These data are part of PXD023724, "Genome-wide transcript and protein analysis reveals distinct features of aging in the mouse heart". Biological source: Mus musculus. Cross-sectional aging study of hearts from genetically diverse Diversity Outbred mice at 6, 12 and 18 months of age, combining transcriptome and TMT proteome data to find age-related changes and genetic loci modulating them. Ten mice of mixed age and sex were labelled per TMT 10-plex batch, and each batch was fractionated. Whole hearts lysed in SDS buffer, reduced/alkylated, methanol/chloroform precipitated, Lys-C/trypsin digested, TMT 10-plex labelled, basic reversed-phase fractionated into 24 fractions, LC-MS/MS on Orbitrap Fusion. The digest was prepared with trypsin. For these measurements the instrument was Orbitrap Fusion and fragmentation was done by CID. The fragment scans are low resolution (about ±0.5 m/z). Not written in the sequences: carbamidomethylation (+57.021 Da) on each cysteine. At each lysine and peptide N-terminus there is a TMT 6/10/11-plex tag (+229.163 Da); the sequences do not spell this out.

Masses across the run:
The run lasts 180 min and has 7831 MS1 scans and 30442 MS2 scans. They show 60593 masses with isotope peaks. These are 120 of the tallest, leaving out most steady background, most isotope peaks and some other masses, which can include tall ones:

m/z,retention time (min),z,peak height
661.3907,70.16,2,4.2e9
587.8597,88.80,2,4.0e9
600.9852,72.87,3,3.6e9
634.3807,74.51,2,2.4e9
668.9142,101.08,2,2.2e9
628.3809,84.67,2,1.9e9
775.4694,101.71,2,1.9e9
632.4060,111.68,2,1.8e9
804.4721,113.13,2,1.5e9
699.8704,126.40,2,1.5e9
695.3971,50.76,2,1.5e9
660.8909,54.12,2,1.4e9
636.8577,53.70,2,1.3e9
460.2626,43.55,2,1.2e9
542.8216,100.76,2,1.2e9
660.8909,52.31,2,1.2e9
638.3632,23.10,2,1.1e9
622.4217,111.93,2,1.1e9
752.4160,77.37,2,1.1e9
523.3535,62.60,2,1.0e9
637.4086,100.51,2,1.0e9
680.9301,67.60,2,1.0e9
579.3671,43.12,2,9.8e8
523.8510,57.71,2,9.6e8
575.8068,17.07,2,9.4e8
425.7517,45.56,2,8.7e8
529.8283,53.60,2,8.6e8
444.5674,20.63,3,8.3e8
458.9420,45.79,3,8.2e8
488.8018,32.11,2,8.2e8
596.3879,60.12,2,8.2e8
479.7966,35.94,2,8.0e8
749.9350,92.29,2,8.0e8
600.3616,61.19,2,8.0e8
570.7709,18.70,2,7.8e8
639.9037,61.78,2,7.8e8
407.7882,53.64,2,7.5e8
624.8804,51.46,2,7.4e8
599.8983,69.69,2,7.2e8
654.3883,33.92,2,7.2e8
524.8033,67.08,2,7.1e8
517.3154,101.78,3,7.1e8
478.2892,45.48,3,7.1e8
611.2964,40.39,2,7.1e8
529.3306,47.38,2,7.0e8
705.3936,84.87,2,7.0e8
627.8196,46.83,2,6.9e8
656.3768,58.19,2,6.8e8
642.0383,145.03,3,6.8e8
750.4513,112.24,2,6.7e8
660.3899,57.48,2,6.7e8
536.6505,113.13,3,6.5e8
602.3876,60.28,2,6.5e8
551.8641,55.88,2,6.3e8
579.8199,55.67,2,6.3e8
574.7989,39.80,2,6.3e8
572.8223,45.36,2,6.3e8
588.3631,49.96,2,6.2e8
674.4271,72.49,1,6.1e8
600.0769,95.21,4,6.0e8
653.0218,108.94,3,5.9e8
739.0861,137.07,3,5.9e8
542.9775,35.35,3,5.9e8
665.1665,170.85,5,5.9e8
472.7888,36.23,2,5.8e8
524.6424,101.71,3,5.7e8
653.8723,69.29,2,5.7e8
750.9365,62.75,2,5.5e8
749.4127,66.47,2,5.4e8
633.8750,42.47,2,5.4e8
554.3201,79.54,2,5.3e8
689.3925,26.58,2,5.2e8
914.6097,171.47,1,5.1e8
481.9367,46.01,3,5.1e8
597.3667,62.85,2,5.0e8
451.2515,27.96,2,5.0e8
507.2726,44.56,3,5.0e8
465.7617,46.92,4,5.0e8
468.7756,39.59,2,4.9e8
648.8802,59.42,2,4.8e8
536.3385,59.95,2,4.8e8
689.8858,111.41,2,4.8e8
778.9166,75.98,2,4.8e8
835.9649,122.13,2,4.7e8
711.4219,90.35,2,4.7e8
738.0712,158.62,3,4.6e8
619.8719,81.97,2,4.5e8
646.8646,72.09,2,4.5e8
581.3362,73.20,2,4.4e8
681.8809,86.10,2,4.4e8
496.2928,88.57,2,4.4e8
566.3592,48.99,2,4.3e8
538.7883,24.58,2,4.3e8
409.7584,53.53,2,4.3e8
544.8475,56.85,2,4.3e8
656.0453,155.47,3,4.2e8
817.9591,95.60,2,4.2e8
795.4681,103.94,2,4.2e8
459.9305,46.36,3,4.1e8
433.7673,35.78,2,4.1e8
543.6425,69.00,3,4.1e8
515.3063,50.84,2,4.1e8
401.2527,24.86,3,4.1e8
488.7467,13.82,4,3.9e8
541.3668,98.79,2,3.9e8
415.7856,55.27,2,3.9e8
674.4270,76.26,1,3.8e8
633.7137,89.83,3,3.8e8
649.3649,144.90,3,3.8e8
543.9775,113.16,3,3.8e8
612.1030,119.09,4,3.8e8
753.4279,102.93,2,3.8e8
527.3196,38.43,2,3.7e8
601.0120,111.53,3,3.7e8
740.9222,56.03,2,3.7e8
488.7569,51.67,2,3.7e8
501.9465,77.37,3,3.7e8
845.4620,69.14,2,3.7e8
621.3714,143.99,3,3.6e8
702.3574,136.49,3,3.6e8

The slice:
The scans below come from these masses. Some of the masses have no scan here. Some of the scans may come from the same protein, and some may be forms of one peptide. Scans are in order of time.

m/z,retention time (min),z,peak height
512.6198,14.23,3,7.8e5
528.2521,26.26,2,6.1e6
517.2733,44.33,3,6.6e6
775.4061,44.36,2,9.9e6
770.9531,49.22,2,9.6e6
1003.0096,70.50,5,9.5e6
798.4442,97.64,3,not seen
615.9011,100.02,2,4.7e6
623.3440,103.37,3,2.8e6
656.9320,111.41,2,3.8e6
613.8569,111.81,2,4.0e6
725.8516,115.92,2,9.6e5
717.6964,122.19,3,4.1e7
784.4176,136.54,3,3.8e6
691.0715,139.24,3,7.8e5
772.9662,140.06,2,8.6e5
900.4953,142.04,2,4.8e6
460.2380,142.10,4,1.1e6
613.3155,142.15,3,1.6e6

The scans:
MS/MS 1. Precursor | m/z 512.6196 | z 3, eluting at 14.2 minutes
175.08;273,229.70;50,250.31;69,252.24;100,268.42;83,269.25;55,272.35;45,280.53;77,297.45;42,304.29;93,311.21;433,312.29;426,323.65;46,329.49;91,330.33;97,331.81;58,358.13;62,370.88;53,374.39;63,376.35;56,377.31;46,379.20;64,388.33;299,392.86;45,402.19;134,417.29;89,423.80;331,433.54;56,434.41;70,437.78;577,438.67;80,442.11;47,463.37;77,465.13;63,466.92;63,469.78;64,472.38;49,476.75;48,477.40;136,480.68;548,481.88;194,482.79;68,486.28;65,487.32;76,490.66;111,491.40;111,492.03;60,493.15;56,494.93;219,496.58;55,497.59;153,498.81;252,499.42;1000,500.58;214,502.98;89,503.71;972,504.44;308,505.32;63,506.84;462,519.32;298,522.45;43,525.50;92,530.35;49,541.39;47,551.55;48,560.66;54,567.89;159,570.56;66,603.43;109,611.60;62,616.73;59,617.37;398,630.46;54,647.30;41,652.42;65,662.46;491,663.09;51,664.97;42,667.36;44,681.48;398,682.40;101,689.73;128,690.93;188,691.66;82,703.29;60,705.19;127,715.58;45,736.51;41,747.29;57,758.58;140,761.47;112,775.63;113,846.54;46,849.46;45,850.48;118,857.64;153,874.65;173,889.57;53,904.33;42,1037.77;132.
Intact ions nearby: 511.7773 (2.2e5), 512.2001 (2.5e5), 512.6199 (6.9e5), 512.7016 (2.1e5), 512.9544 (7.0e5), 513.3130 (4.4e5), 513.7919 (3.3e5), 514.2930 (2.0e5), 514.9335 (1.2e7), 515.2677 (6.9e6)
Fragment annotation: 175.08 [y1 +R], 402.19 [y3 +VQ], 499.42 [y4 +P], 662.46 [y5 +Y], 331.81 [y5++], 761.47 [y6 +V], 889.57 [y7 +Q], 647.30 [b4], 775.63 [b5 +Q], 388.33 [b5++], 874.65 [b6 +V], 437.78 [b6++], 1037.77 [b7 +Y], 519.32 [b7++], 567.89 [b8++ +P], 617.37 [b9++ +V], 681.48 [b10++ +Q], 630.46 [b4-NH3], 506.84 [p-H2O+++], 500.58 [y4 iso1]
Proposed sequence: RSSSQVYPVQR
Assignment confidence: 99%
Protein: Carboxypeptidase N catalytic chain (Cpn1, Q9JJN5)

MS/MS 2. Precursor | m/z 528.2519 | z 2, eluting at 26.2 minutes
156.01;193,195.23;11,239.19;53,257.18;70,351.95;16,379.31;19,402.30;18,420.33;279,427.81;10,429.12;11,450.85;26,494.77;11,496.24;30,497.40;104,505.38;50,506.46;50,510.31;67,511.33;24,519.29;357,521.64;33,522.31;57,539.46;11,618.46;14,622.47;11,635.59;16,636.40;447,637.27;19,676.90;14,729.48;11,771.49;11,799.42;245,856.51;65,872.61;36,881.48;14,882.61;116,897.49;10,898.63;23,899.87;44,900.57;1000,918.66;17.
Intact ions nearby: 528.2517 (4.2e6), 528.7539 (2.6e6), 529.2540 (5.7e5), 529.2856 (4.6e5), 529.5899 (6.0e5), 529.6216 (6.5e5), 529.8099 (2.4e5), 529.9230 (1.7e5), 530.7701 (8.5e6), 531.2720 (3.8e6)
Fragment annotation: 156.01 [y1 +H], 257.18 [y2 +T], 420.33 [y3 +Y], 636.40 [b4], 799.42 [b5 +Y], 900.57 [b6 +T], 239.19 [y2-H2O], 882.61 [b6-H2O], 872.61 [a6], 519.29 [p-H2O++], 637.27 [b4 iso1]
Proposed sequence: GFSDYTH
Assignment confidence: 99%
Protein: Nebulette (Nebl, B7ZCI2)

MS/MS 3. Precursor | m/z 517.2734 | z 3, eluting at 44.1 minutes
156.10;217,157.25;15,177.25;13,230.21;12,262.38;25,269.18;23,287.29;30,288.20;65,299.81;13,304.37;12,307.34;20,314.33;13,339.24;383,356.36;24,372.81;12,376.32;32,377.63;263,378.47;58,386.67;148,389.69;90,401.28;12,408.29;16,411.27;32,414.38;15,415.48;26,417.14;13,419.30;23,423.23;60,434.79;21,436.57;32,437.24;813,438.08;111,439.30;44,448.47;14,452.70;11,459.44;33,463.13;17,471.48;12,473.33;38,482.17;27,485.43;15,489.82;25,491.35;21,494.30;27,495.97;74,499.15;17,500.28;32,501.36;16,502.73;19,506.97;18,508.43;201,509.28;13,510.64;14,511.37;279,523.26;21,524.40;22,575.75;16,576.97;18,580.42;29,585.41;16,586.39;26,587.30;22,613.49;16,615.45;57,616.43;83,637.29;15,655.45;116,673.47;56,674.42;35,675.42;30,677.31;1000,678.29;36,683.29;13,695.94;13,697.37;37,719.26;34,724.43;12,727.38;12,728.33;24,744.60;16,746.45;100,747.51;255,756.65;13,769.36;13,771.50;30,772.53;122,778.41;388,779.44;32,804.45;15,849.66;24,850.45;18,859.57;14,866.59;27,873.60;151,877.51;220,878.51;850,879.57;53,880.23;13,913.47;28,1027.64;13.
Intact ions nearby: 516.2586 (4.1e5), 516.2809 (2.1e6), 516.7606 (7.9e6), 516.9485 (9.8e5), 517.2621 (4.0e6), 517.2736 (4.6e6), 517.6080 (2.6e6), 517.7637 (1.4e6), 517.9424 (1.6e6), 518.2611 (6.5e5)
Fragment annotation: 580.42 [y4], 677.31 [y5 +P], 339.24 [y5++], 778.41 [y6 +T], 389.69 [y6++], 877.51 [y7 +V], 473.33 [b3 +ATA], 586.39 [b4 +L], 673.47 [b5 +S], 772.53 [b6 +V], 386.67 [b6++], 873.60 [b7 +T], 437.24 [b7++], 616.43 [y11-H2O++], 655.45 [b5-H2O], 511.37 [p-H2O+++], 678.29 [y5 iso1], 779.44 [y6 iso1]
Proposed sequence: ATALSVTPEM[Oxidation]ER
Assignment confidence: 99%
Protein: Nebulette (Nebl, B7ZCI2)

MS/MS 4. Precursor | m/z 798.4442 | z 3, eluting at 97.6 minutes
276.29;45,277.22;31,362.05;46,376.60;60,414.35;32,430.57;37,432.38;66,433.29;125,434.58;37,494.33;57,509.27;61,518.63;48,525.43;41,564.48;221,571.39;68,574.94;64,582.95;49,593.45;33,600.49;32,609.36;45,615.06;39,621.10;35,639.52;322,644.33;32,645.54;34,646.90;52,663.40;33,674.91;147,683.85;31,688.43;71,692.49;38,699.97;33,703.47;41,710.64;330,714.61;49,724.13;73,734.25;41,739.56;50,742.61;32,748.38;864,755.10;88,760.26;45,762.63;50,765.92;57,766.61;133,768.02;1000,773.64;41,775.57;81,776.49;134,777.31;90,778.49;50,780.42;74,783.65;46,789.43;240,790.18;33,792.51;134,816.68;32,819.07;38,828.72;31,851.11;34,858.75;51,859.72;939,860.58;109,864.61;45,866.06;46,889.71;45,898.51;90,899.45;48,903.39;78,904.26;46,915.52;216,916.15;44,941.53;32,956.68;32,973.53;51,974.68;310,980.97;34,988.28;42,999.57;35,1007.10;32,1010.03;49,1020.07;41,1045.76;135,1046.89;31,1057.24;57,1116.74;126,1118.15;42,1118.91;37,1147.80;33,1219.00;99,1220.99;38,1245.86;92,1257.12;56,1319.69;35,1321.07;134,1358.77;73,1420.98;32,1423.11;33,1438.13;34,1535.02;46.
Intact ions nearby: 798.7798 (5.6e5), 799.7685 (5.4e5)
Fragment annotation: 433.29 [y2 +GK], 564.48 [y3 +M], 663.40 [y4 +V], 762.63 [y5 +V], 859.72 [y6 +P], 974.68 [y7 +D], 1045.76 [y8 +A], 1116.74 [y9 +A], 1245.86 [y10 +E], 1358.77 [y11 +L], 748.38 [y12++ +H], 600.49 [b4], 714.61 [b5 +N], 898.51 [b7 +PS], 574.94 [b9++ +HL], 639.52 [b10++ +E], 674.91 [b11++ +A], 710.64 [b12++ +A], 1535.02 [b13 +D], 768.02 [b13++], 816.68 [b14++ +P], 866.06 [b15++ +V], 915.52 [b16++ +V], 645.54 [y4-H2O], 956.68 [y7-H2O], 860.58 [y6 iso1], 899.45 [b7 iso1], 1046.89 [y8 iso1]
Proposed sequence: SLVANPSHLEAADPVVMGK
Assignment confidence: 99%
Protein: 2-oxoglutarate dehydrogenase complex component E1 (Ogdh, Q60597)

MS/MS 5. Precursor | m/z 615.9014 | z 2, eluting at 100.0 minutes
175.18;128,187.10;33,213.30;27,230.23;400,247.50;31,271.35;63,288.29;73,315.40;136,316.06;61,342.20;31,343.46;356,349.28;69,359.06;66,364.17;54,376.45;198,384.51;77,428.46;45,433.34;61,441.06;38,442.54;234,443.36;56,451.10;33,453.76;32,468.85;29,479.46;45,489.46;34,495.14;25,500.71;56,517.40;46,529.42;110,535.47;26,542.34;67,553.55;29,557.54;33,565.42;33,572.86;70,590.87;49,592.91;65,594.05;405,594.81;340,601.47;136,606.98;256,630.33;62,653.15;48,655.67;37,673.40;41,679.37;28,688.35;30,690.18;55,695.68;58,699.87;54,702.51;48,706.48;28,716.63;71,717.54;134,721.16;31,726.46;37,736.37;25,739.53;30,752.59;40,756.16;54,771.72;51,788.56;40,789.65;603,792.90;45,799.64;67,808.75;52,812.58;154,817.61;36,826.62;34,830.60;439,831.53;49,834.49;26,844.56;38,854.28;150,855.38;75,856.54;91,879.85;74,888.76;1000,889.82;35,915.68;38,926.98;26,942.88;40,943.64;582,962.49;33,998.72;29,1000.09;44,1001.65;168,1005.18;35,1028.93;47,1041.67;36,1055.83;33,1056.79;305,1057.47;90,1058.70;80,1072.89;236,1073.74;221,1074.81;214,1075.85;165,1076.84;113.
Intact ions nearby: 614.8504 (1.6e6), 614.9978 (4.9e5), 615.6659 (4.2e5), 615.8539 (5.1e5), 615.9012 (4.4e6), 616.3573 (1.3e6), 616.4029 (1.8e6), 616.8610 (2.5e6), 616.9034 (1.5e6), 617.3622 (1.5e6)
Fragment annotation: 175.18 [y1 +R], 288.29 [y2 +I], 601.47 [y5 +SII], 702.51 [y6 +T], 789.65 [y7 +S], 888.76 [y8 +V], 343.46 [b1 +L], 442.54 [b2 +V], 529.42 [b3 +S], 717.54 [b5 +TS], 830.60 [b6 +I], 943.64 [b7 +I], 1056.79 [b8 +I], 812.58 [b6-H2O], 315.40 [a1], 606.98 [p-H2O++], 443.36 [b2 iso1], 831.53 [b6 iso1], 889.82 [y8 iso1]
Proposed sequence: LVSTSIIIR
Assignment confidence: 99%
Protein: Intermembrane lipid transfer protein VPS13C (Vps13c, Q8BX70)

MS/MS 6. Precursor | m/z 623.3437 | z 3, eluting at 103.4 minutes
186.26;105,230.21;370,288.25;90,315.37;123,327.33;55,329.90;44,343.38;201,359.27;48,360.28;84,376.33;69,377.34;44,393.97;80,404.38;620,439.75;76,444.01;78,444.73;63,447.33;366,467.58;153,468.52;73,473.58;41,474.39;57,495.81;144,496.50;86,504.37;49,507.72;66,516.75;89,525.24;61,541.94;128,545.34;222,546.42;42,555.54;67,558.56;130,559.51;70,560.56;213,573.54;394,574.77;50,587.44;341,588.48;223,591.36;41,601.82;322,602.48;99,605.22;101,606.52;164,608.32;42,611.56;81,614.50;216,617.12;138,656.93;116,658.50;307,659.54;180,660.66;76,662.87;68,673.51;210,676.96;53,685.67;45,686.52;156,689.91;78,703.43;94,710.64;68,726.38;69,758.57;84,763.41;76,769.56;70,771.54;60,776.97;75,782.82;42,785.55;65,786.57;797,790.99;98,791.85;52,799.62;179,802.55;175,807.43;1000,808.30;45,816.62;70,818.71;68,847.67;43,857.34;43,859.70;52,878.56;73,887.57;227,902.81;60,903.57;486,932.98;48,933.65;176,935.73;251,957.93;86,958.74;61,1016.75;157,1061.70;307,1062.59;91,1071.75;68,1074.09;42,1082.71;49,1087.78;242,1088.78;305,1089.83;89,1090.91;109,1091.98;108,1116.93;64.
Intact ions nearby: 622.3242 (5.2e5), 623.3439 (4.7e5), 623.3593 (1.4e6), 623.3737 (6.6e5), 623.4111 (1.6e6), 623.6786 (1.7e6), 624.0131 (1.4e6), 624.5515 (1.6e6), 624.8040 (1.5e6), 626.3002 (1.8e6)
Fragment annotation: 288.25 [y2 +LR], 327.33 [y5++ +HVE], 807.43 [y7 +PG], 404.38 [y7++], 878.56 [y8 +A], 935.73 [y9 +G], 1082.71 [y10 +F], 541.94 [y10++], 545.34 [b3 +SLD], 658.50 [b4 +L], 786.57 [b5 +Q], 933.65 [b6 +F], 495.81 [b7++ +G], 1061.70 [b8 +A], 676.96 [b11++ +PGH], 790.99 [b13++ +VE], 847.67 [b14++ +L], 769.56 [b5-NH3], 758.57 [a5], 546.42 [b3 iso1], 808.30 [y7 iso1], 1062.59 [b8 iso1]
Proposed sequence: SLDLQFGAPGHVELR
Assignment confidence: 99%
Protein: Obscurin-like protein 1 (Obsl1, D3YYU8)

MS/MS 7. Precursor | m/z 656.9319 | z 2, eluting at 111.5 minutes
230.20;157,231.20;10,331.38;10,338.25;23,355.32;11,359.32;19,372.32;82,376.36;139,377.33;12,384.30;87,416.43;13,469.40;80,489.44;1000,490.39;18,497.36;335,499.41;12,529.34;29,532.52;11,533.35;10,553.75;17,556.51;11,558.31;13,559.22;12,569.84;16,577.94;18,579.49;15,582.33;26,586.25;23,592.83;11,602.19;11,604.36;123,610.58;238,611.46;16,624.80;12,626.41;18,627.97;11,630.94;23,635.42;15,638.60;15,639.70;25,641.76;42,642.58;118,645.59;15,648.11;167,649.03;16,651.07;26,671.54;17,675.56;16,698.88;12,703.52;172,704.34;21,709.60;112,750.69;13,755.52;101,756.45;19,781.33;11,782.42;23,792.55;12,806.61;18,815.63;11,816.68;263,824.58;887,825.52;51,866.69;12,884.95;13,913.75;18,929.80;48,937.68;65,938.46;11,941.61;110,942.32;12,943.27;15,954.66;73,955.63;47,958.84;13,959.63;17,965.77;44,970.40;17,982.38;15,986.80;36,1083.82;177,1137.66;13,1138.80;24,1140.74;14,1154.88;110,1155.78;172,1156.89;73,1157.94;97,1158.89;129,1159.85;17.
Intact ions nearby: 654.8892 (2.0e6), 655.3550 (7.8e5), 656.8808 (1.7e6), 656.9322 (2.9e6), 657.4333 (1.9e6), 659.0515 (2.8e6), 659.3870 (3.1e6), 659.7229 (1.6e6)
Fragment annotation: 376.36 [y1 +K], 489.44 [y2 +L], 604.36 [y3 +D], 703.52 [y4 +V], 816.68 [y5 +I], 929.80 [y6 +I], 986.80 [y7 +G], 384.30 [b2 +PG], 497.36 [b3 +I], 610.58 [b4 +I], 709.60 [b5 +V], 824.58 [b6 +D], 937.68 [b7 +L], 469.40 [a3], 648.11 [p-H2O++], 377.33 [y1 iso1], 490.39 [y2 iso1], 611.46 [b4 iso1], 704.34 [y4 iso1], 825.52 [b6 iso1]
Proposed sequence: PGIIVDLK
Assignment confidence: 99%
Protein: Nebulette (Nebl, B7ZCI2)

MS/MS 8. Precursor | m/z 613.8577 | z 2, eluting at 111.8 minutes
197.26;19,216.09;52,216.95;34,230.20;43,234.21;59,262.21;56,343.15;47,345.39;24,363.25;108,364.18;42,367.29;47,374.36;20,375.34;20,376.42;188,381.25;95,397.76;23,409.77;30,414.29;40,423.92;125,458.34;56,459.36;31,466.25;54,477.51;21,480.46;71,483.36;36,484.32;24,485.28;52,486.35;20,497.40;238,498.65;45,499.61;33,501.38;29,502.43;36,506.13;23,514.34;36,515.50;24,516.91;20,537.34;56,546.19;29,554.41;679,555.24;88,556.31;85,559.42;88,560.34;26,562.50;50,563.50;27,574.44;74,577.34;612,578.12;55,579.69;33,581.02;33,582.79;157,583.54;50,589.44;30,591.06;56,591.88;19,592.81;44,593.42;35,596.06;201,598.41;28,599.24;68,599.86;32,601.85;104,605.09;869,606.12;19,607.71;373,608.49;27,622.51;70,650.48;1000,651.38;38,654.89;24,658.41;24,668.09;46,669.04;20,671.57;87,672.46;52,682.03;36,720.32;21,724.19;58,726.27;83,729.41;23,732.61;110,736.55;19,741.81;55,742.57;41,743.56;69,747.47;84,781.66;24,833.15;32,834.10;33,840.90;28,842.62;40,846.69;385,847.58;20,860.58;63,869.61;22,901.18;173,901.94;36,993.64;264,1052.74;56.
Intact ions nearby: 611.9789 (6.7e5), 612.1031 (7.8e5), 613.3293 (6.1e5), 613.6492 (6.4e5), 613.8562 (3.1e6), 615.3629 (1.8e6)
Fragment annotation: 234.21 [y2 +NT], 381.25 [y3 +F], 577.34 [y5 +PV], 747.47 [y7 +GL], 860.58 [y8 +L], 367.29 [b1 +H], 480.46 [b2 +L], 537.34 [b3 +G], 650.48 [b4 +L], 846.69 [b6 +PV], 423.92 [b6++], 993.64 [b7 +F], 497.40 [b7++], 554.41 [b8++ +N], 363.25 [y3-H2O], 559.42 [y5-H2O], 842.62 [y8-H2O], 605.09 [p-H2O++], 651.38 [b4 iso1], 847.58 [b6 iso1]
Proposed sequence: HLGLPVFNT
Assignment confidence: 99%
Protein: Succinate--CoA ligase [ADP/GDP-forming] subunit alpha, mitochondrial (Suclg1, Q9WUM5)

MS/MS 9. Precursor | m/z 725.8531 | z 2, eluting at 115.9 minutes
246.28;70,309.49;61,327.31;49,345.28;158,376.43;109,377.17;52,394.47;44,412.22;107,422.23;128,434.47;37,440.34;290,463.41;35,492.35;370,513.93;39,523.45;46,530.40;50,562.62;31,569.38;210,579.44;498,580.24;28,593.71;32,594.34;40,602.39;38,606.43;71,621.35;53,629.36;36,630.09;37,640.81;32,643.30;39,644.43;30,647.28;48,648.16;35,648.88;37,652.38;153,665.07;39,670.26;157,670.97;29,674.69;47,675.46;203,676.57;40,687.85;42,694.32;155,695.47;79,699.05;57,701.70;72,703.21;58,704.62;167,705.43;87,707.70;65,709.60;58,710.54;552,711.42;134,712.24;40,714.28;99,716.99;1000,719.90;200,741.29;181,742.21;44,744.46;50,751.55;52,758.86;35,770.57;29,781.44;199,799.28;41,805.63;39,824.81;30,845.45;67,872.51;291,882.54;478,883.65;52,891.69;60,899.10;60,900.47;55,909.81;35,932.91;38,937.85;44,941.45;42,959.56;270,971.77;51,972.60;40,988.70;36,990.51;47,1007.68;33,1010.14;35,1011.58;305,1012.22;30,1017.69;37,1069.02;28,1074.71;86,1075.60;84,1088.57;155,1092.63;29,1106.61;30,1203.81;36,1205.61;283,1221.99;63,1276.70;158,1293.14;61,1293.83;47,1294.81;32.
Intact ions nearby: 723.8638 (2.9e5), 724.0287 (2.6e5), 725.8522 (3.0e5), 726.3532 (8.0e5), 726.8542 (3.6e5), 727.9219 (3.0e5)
Fragment annotation: 492.35 [y4], 675.46 [b4], 845.45 [b6 +GL], 959.56 [b7 +N], 1074.71 [b8 +D], 1203.81 [b9 +E], 872.51 [y8-NH3], 714.28 [b5-H2O], 716.99 [p-H2O++], 676.57 [b4 iso1]
Proposed sequence: FGQLGLNDEND
Assignment confidence: 65%
Protein: Probable E3 ubiquitin-protein ligase HERC4 (Herc4, Q6PAV2), if the peptide is right

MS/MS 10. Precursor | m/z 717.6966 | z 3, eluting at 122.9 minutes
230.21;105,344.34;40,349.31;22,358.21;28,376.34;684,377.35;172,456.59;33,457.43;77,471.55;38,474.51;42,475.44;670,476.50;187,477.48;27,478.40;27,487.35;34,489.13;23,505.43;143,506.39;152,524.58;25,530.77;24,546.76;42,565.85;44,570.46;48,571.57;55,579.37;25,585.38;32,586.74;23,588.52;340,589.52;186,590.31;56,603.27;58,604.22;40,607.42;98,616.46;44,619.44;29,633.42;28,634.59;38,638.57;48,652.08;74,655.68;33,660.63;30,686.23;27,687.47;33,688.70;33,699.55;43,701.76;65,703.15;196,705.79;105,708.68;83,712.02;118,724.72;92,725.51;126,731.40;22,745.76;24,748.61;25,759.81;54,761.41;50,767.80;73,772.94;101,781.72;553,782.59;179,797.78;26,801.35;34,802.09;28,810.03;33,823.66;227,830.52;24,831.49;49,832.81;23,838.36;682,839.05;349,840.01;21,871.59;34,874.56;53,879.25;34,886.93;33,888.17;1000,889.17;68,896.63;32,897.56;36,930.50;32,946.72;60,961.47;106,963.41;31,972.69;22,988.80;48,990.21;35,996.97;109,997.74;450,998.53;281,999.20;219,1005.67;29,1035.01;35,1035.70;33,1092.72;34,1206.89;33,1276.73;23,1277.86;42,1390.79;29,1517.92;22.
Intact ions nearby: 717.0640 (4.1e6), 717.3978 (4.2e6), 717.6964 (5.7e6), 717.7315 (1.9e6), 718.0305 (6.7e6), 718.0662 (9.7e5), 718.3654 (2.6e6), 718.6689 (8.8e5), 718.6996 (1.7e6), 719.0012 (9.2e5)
Fragment annotation: no assignments
Proposed sequence: unidentified

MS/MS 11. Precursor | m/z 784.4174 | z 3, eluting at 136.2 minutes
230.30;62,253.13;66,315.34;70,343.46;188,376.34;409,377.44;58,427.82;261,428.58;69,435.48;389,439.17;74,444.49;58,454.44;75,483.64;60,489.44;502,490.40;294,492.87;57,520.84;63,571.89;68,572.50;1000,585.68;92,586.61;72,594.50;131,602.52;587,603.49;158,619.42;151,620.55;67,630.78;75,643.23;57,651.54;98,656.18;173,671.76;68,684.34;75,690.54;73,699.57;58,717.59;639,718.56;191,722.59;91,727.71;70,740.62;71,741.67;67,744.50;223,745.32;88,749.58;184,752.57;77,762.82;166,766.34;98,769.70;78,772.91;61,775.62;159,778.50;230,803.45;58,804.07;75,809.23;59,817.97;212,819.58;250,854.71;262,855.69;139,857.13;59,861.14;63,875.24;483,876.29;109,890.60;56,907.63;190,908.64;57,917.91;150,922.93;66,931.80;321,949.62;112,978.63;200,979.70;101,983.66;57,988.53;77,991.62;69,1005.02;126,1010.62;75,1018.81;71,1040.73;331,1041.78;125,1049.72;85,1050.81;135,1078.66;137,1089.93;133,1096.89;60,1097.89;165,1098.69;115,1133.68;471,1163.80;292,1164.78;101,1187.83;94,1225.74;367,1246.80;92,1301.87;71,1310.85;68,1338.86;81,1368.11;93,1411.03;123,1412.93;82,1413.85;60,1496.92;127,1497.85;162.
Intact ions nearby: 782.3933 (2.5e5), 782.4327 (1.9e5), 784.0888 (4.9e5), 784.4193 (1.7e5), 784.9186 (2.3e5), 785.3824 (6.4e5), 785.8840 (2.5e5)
Fragment annotation: 376.34 [y1 +K], 489.44 [y2 +L], 602.52 [y3 +L], 717.59 [y4 +D], 854.71 [y5 +H], 427.82 [y5++], 983.66 [y6 +E], 1040.73 [y7 +G], 1187.83 [y8 +F], 594.50 [y8++], 1005.02 [y15++], 343.46 [b1 +L], 444.49 [b2 +T], 744.50 [b4 +WN], 907.63 [b5 +Y], 978.63 [b6 +A], 1049.72 [b7 +A], 1497.85 [b11], 749.58 [b11++], 817.97 [b12++ +H], 875.24 [b13++ +D], 931.80 [b14++ +L], 988.53 [b15++ +L], 699.57 [y4-H2O], 890.60 [b5-NH3], 740.62 [b11-H2O++], 315.34 [a1], 778.50 [p-H2O+++], 377.44 [y1 iso1], 603.49 [y3 iso1], 718.56 [y4 iso1], 745.32 [b4 iso1], 855.69 [y5 iso1], 908.64 [b5 iso1], 979.70 [b6 iso1], 1041.78 [y7 iso1]
Proposed sequence: LTWNYAAN[Deamidated]FGEHDLLK
Assignment confidence: 45%
Other possibilities: LTWN[Deamidated]YAANFGEHDLLK (confidence 40%)
Same sequence; the site is what is uncertain.
Protein: Intermembrane lipid transfer protein VPS13C (Vps13c, Q8BX70)

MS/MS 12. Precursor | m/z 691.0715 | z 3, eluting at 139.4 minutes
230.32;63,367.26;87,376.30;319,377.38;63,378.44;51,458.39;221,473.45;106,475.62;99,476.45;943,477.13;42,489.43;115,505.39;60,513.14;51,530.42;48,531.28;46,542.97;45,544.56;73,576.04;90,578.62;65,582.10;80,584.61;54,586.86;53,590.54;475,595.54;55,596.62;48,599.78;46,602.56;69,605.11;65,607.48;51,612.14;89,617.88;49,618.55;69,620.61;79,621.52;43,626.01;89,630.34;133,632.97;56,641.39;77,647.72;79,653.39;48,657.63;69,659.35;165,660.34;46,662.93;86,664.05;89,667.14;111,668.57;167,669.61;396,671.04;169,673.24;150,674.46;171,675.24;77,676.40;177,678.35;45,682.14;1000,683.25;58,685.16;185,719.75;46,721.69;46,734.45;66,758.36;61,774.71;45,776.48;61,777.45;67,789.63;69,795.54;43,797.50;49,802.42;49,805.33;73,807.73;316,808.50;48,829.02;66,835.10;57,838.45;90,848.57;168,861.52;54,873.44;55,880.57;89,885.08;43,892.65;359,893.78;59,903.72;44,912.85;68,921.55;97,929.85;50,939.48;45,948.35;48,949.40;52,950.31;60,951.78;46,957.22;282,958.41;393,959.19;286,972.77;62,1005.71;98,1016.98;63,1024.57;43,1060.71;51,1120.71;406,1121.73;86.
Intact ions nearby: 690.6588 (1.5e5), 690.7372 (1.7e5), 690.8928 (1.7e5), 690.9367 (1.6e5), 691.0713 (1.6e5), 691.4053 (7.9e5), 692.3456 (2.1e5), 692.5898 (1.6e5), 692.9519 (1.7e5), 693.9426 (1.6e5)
Fragment annotation: 376.30 [y1 +K], 880.57 [y3 +FK], 951.78 [y4 +A], 476.45 [y4++], 590.54 [y6++ +LD], 807.73 [y10++], 458.39 [b2 +LD], 630.34 [b4 +TA], 777.45 [b5 +F], 892.65 [b6 +D], 1005.71 [b7 +L], 1120.71 [b8 +D], 669.61 [b10++ +AF], 848.57 [b11++ +K], 685.16 [p-H2O+++], 377.38 [y1 iso1], 893.78 [b6 iso1], 1121.73 [b8 iso1]
Proposed sequence: LDTAFDLDAFKK
Assignment confidence: 99%
Protein: 2-oxoglutarate dehydrogenase complex component E1 (Ogdh, Q60597)

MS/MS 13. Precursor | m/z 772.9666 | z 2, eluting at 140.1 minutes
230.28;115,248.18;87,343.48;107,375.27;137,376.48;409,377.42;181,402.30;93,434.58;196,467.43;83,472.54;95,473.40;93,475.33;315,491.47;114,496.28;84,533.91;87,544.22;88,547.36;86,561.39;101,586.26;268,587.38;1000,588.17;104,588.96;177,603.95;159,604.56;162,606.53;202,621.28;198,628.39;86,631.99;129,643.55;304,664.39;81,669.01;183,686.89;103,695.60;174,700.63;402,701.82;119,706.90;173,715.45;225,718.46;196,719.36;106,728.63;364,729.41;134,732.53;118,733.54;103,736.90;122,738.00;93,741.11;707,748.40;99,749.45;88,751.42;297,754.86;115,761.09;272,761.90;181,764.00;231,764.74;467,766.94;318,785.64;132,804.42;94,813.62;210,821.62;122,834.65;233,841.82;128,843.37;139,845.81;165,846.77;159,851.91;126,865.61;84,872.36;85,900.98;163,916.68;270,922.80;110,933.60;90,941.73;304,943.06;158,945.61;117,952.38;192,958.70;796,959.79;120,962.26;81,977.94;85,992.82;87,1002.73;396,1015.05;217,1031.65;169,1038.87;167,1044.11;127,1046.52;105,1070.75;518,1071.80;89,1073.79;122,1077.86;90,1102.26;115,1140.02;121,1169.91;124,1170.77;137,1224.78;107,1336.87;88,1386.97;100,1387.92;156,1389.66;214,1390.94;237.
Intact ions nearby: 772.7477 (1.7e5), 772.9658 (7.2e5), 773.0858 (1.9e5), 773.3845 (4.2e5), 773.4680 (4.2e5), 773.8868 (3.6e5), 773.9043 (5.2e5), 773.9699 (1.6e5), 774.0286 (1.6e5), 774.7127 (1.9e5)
Fragment annotation: 376.48 [y1 +K], 475.33 [y2 +V], 604.56 [y3 +E], 732.53 [y4 +Q], 845.81 [y5 +L], 958.70 [y6 +I], 1073.79 [y7 +D], 343.48 [b1 +L], 472.54 [b2 +E], 587.38 [b3 +D], 700.63 [b4 +I], 813.62 [b5 +L], 941.73 [b6 +Q], 1070.75 [b7 +E], 1169.91 [b8 +V], 764.00 [p-H2O++], 701.82 [b4 iso1], 959.79 [y6 iso1], 1071.80 [b7 iso1]
Proposed sequence: LEDILQEVK
Assignment confidence: 99%
Protein: Isoform 3 of Kinesin-like protein KIF1B (Kif1b, Q60575-3)

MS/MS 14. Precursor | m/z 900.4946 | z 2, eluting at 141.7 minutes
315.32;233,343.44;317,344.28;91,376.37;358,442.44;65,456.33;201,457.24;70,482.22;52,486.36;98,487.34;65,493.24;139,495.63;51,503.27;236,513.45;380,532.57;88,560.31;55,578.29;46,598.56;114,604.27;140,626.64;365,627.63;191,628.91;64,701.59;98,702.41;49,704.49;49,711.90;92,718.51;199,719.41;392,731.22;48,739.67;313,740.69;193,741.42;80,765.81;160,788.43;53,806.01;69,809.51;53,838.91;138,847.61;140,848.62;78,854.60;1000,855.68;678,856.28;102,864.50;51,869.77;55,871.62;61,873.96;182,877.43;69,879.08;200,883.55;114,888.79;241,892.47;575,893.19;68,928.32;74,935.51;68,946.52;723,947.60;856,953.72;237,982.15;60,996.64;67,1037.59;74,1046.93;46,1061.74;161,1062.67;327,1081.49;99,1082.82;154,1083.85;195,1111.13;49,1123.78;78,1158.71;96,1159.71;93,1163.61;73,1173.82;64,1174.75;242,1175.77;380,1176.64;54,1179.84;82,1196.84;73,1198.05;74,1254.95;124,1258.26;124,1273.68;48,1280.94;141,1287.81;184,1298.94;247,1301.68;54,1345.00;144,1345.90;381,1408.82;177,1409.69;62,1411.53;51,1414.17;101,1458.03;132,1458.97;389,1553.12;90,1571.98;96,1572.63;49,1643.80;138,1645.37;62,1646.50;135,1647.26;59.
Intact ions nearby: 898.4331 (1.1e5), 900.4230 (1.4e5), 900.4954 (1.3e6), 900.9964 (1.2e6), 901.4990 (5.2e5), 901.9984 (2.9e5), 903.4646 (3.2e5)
Fragment annotation: 503.27 [y4], 604.27 [y5 +T], 718.51 [y6 +N], 847.61 [y7 +E], 946.52 [y8 +V], 1061.74 [y9 +D], 1174.75 [y10 +L], 1287.81 [y11 +I], 1458.03 [y13 +LG], 343.44 [b1 +L], 456.33 [b2 +L], 513.45 [b3 +G], 626.64 [b4 +I], 739.67 [b5 +L], 854.60 [b6 +D], 953.72 [b7 +V], 1082.82 [b8 +E], 1196.84 [b9 +N], 486.36 [y4-NH3], 495.63 [b3-H2O], 1179.84 [b9-NH3], 1280.94 [b10-NH3], 315.32 [a1], 598.56 [a4], 892.47 [p-NH3++], 457.24 [b2 iso1], 627.63 [b4 iso1], 740.69 [b5 iso1], 848.62 [y7 iso1], 855.68 [b6 iso1]
Proposed sequence: LLGILDVENTPCAR
Assignment confidence: 99%
Protein: Cytochrome c oxidase assembly protein COX20, mitochondrial (Cox20, Q9D7J4)

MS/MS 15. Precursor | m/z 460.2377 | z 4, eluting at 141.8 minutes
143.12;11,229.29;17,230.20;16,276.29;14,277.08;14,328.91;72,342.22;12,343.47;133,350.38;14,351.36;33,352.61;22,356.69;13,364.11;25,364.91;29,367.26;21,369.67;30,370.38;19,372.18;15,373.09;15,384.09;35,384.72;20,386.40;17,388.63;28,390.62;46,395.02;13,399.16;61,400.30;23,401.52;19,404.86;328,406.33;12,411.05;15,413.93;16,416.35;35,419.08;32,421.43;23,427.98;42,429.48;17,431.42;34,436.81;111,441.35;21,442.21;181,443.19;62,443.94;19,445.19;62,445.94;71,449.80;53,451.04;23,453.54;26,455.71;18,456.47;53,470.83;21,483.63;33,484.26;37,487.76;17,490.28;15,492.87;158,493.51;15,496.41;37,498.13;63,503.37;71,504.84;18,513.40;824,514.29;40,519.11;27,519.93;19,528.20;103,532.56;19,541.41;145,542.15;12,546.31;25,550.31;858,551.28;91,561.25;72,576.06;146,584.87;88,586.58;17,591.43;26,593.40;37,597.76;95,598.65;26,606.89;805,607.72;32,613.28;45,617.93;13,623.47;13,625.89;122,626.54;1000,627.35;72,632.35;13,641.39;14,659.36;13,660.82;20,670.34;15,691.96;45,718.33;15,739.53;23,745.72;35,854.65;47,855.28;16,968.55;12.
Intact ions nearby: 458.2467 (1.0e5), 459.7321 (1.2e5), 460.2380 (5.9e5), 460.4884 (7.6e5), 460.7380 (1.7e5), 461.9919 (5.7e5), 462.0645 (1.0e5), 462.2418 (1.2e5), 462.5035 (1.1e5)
Relative to scan 14, this peptide measures about 37.95 Da heavier. Recurring here: scan 14's b1, b2, b3, b4, b6 and y4.
Fragment annotation: 503.37 [y4], 492.87 [y8++], 550.31 [y9++ +D], 606.89 [y10++ +L], 691.96 [y12++ +GI], 343.47 [b1 +L], 456.47 [b2 +L], 513.40 [b3 +G], 626.54 [b4 +I], 854.65 [b6 +LD], 541.41 [y9-H2O++], 597.76 [y10-H2O++], 514.29 [b3 iso1], 627.35 [b4 iso1]
Proposed sequence: LLGILDVENTPCAR, carrying a calcium ion in place of two protons (+37.947 Da) at an undetermined site
Assignment confidence: 90%
Protein: Cytochrome c oxidase assembly protein COX20, mitochondrial (Cox20, Q9D7J4)

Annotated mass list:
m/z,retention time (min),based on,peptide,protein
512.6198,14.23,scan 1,RSSSQVYPVQR,Cpn1
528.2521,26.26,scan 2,GFSDYTH,Nebl
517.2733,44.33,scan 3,ATALSVTPEM[Oxidation]ER,Nebl
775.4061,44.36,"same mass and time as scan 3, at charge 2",ATALSVTPEM[Oxidation]ER,Nebl
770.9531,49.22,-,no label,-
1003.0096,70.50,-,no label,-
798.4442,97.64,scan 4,SLVANPSHLEAADPVVMGK,Ogdh
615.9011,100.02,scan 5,LVSTSIIIR,Vps13c
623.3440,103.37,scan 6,SLDLQFGAPGHVELR,Obsl1
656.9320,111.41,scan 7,PGIIVDLK,Nebl
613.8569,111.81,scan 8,HLGLPVFNT,Suclg1
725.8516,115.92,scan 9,FGQLGLNDEND (uncertain),"Herc4, if the peptide is right"
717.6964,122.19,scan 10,no label,-
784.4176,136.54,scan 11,LTWNYAAN[Deamidated]FGEHDLLK (site uncertain),Vps13c
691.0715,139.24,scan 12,LDTAFDLDAFKK,Ogdh
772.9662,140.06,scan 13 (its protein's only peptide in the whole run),LEDILQEVK,Kif1b (rests on one peptide)
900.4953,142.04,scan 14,LLGILDVENTPCAR,Cox20
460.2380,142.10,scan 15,LLGILDVENTPCAR with a calcium ion in place of two protons (+37.947 Da); the site is not settled,Cox20
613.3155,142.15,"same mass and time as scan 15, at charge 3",LLGILDVENTPCAR with a calcium ion in place of two protons (+37.947 Da) (unlocalised),Cox20

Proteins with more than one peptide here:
- Scans 2, 3 and 7: 3 peptides of Nebulette (Nebl, B7ZCI2). These scans cover residues 135-141, 726-737 and 835-842 of its 1014 residues.
- Scans 4 and 12: 2 peptides of 2-oxoglutarate dehydrogenase complex component E1 (Ogdh, Q60597). These scans cover residues 369-387 and 1010-1021 of its 1023 residues.
- Scans 5 and 11: 2 peptides of Intermembrane lipid transfer protein VPS13C (Vps13c, Q8BX70). These scans cover residues 535-543 and 3015-3030 of its 3748 residues.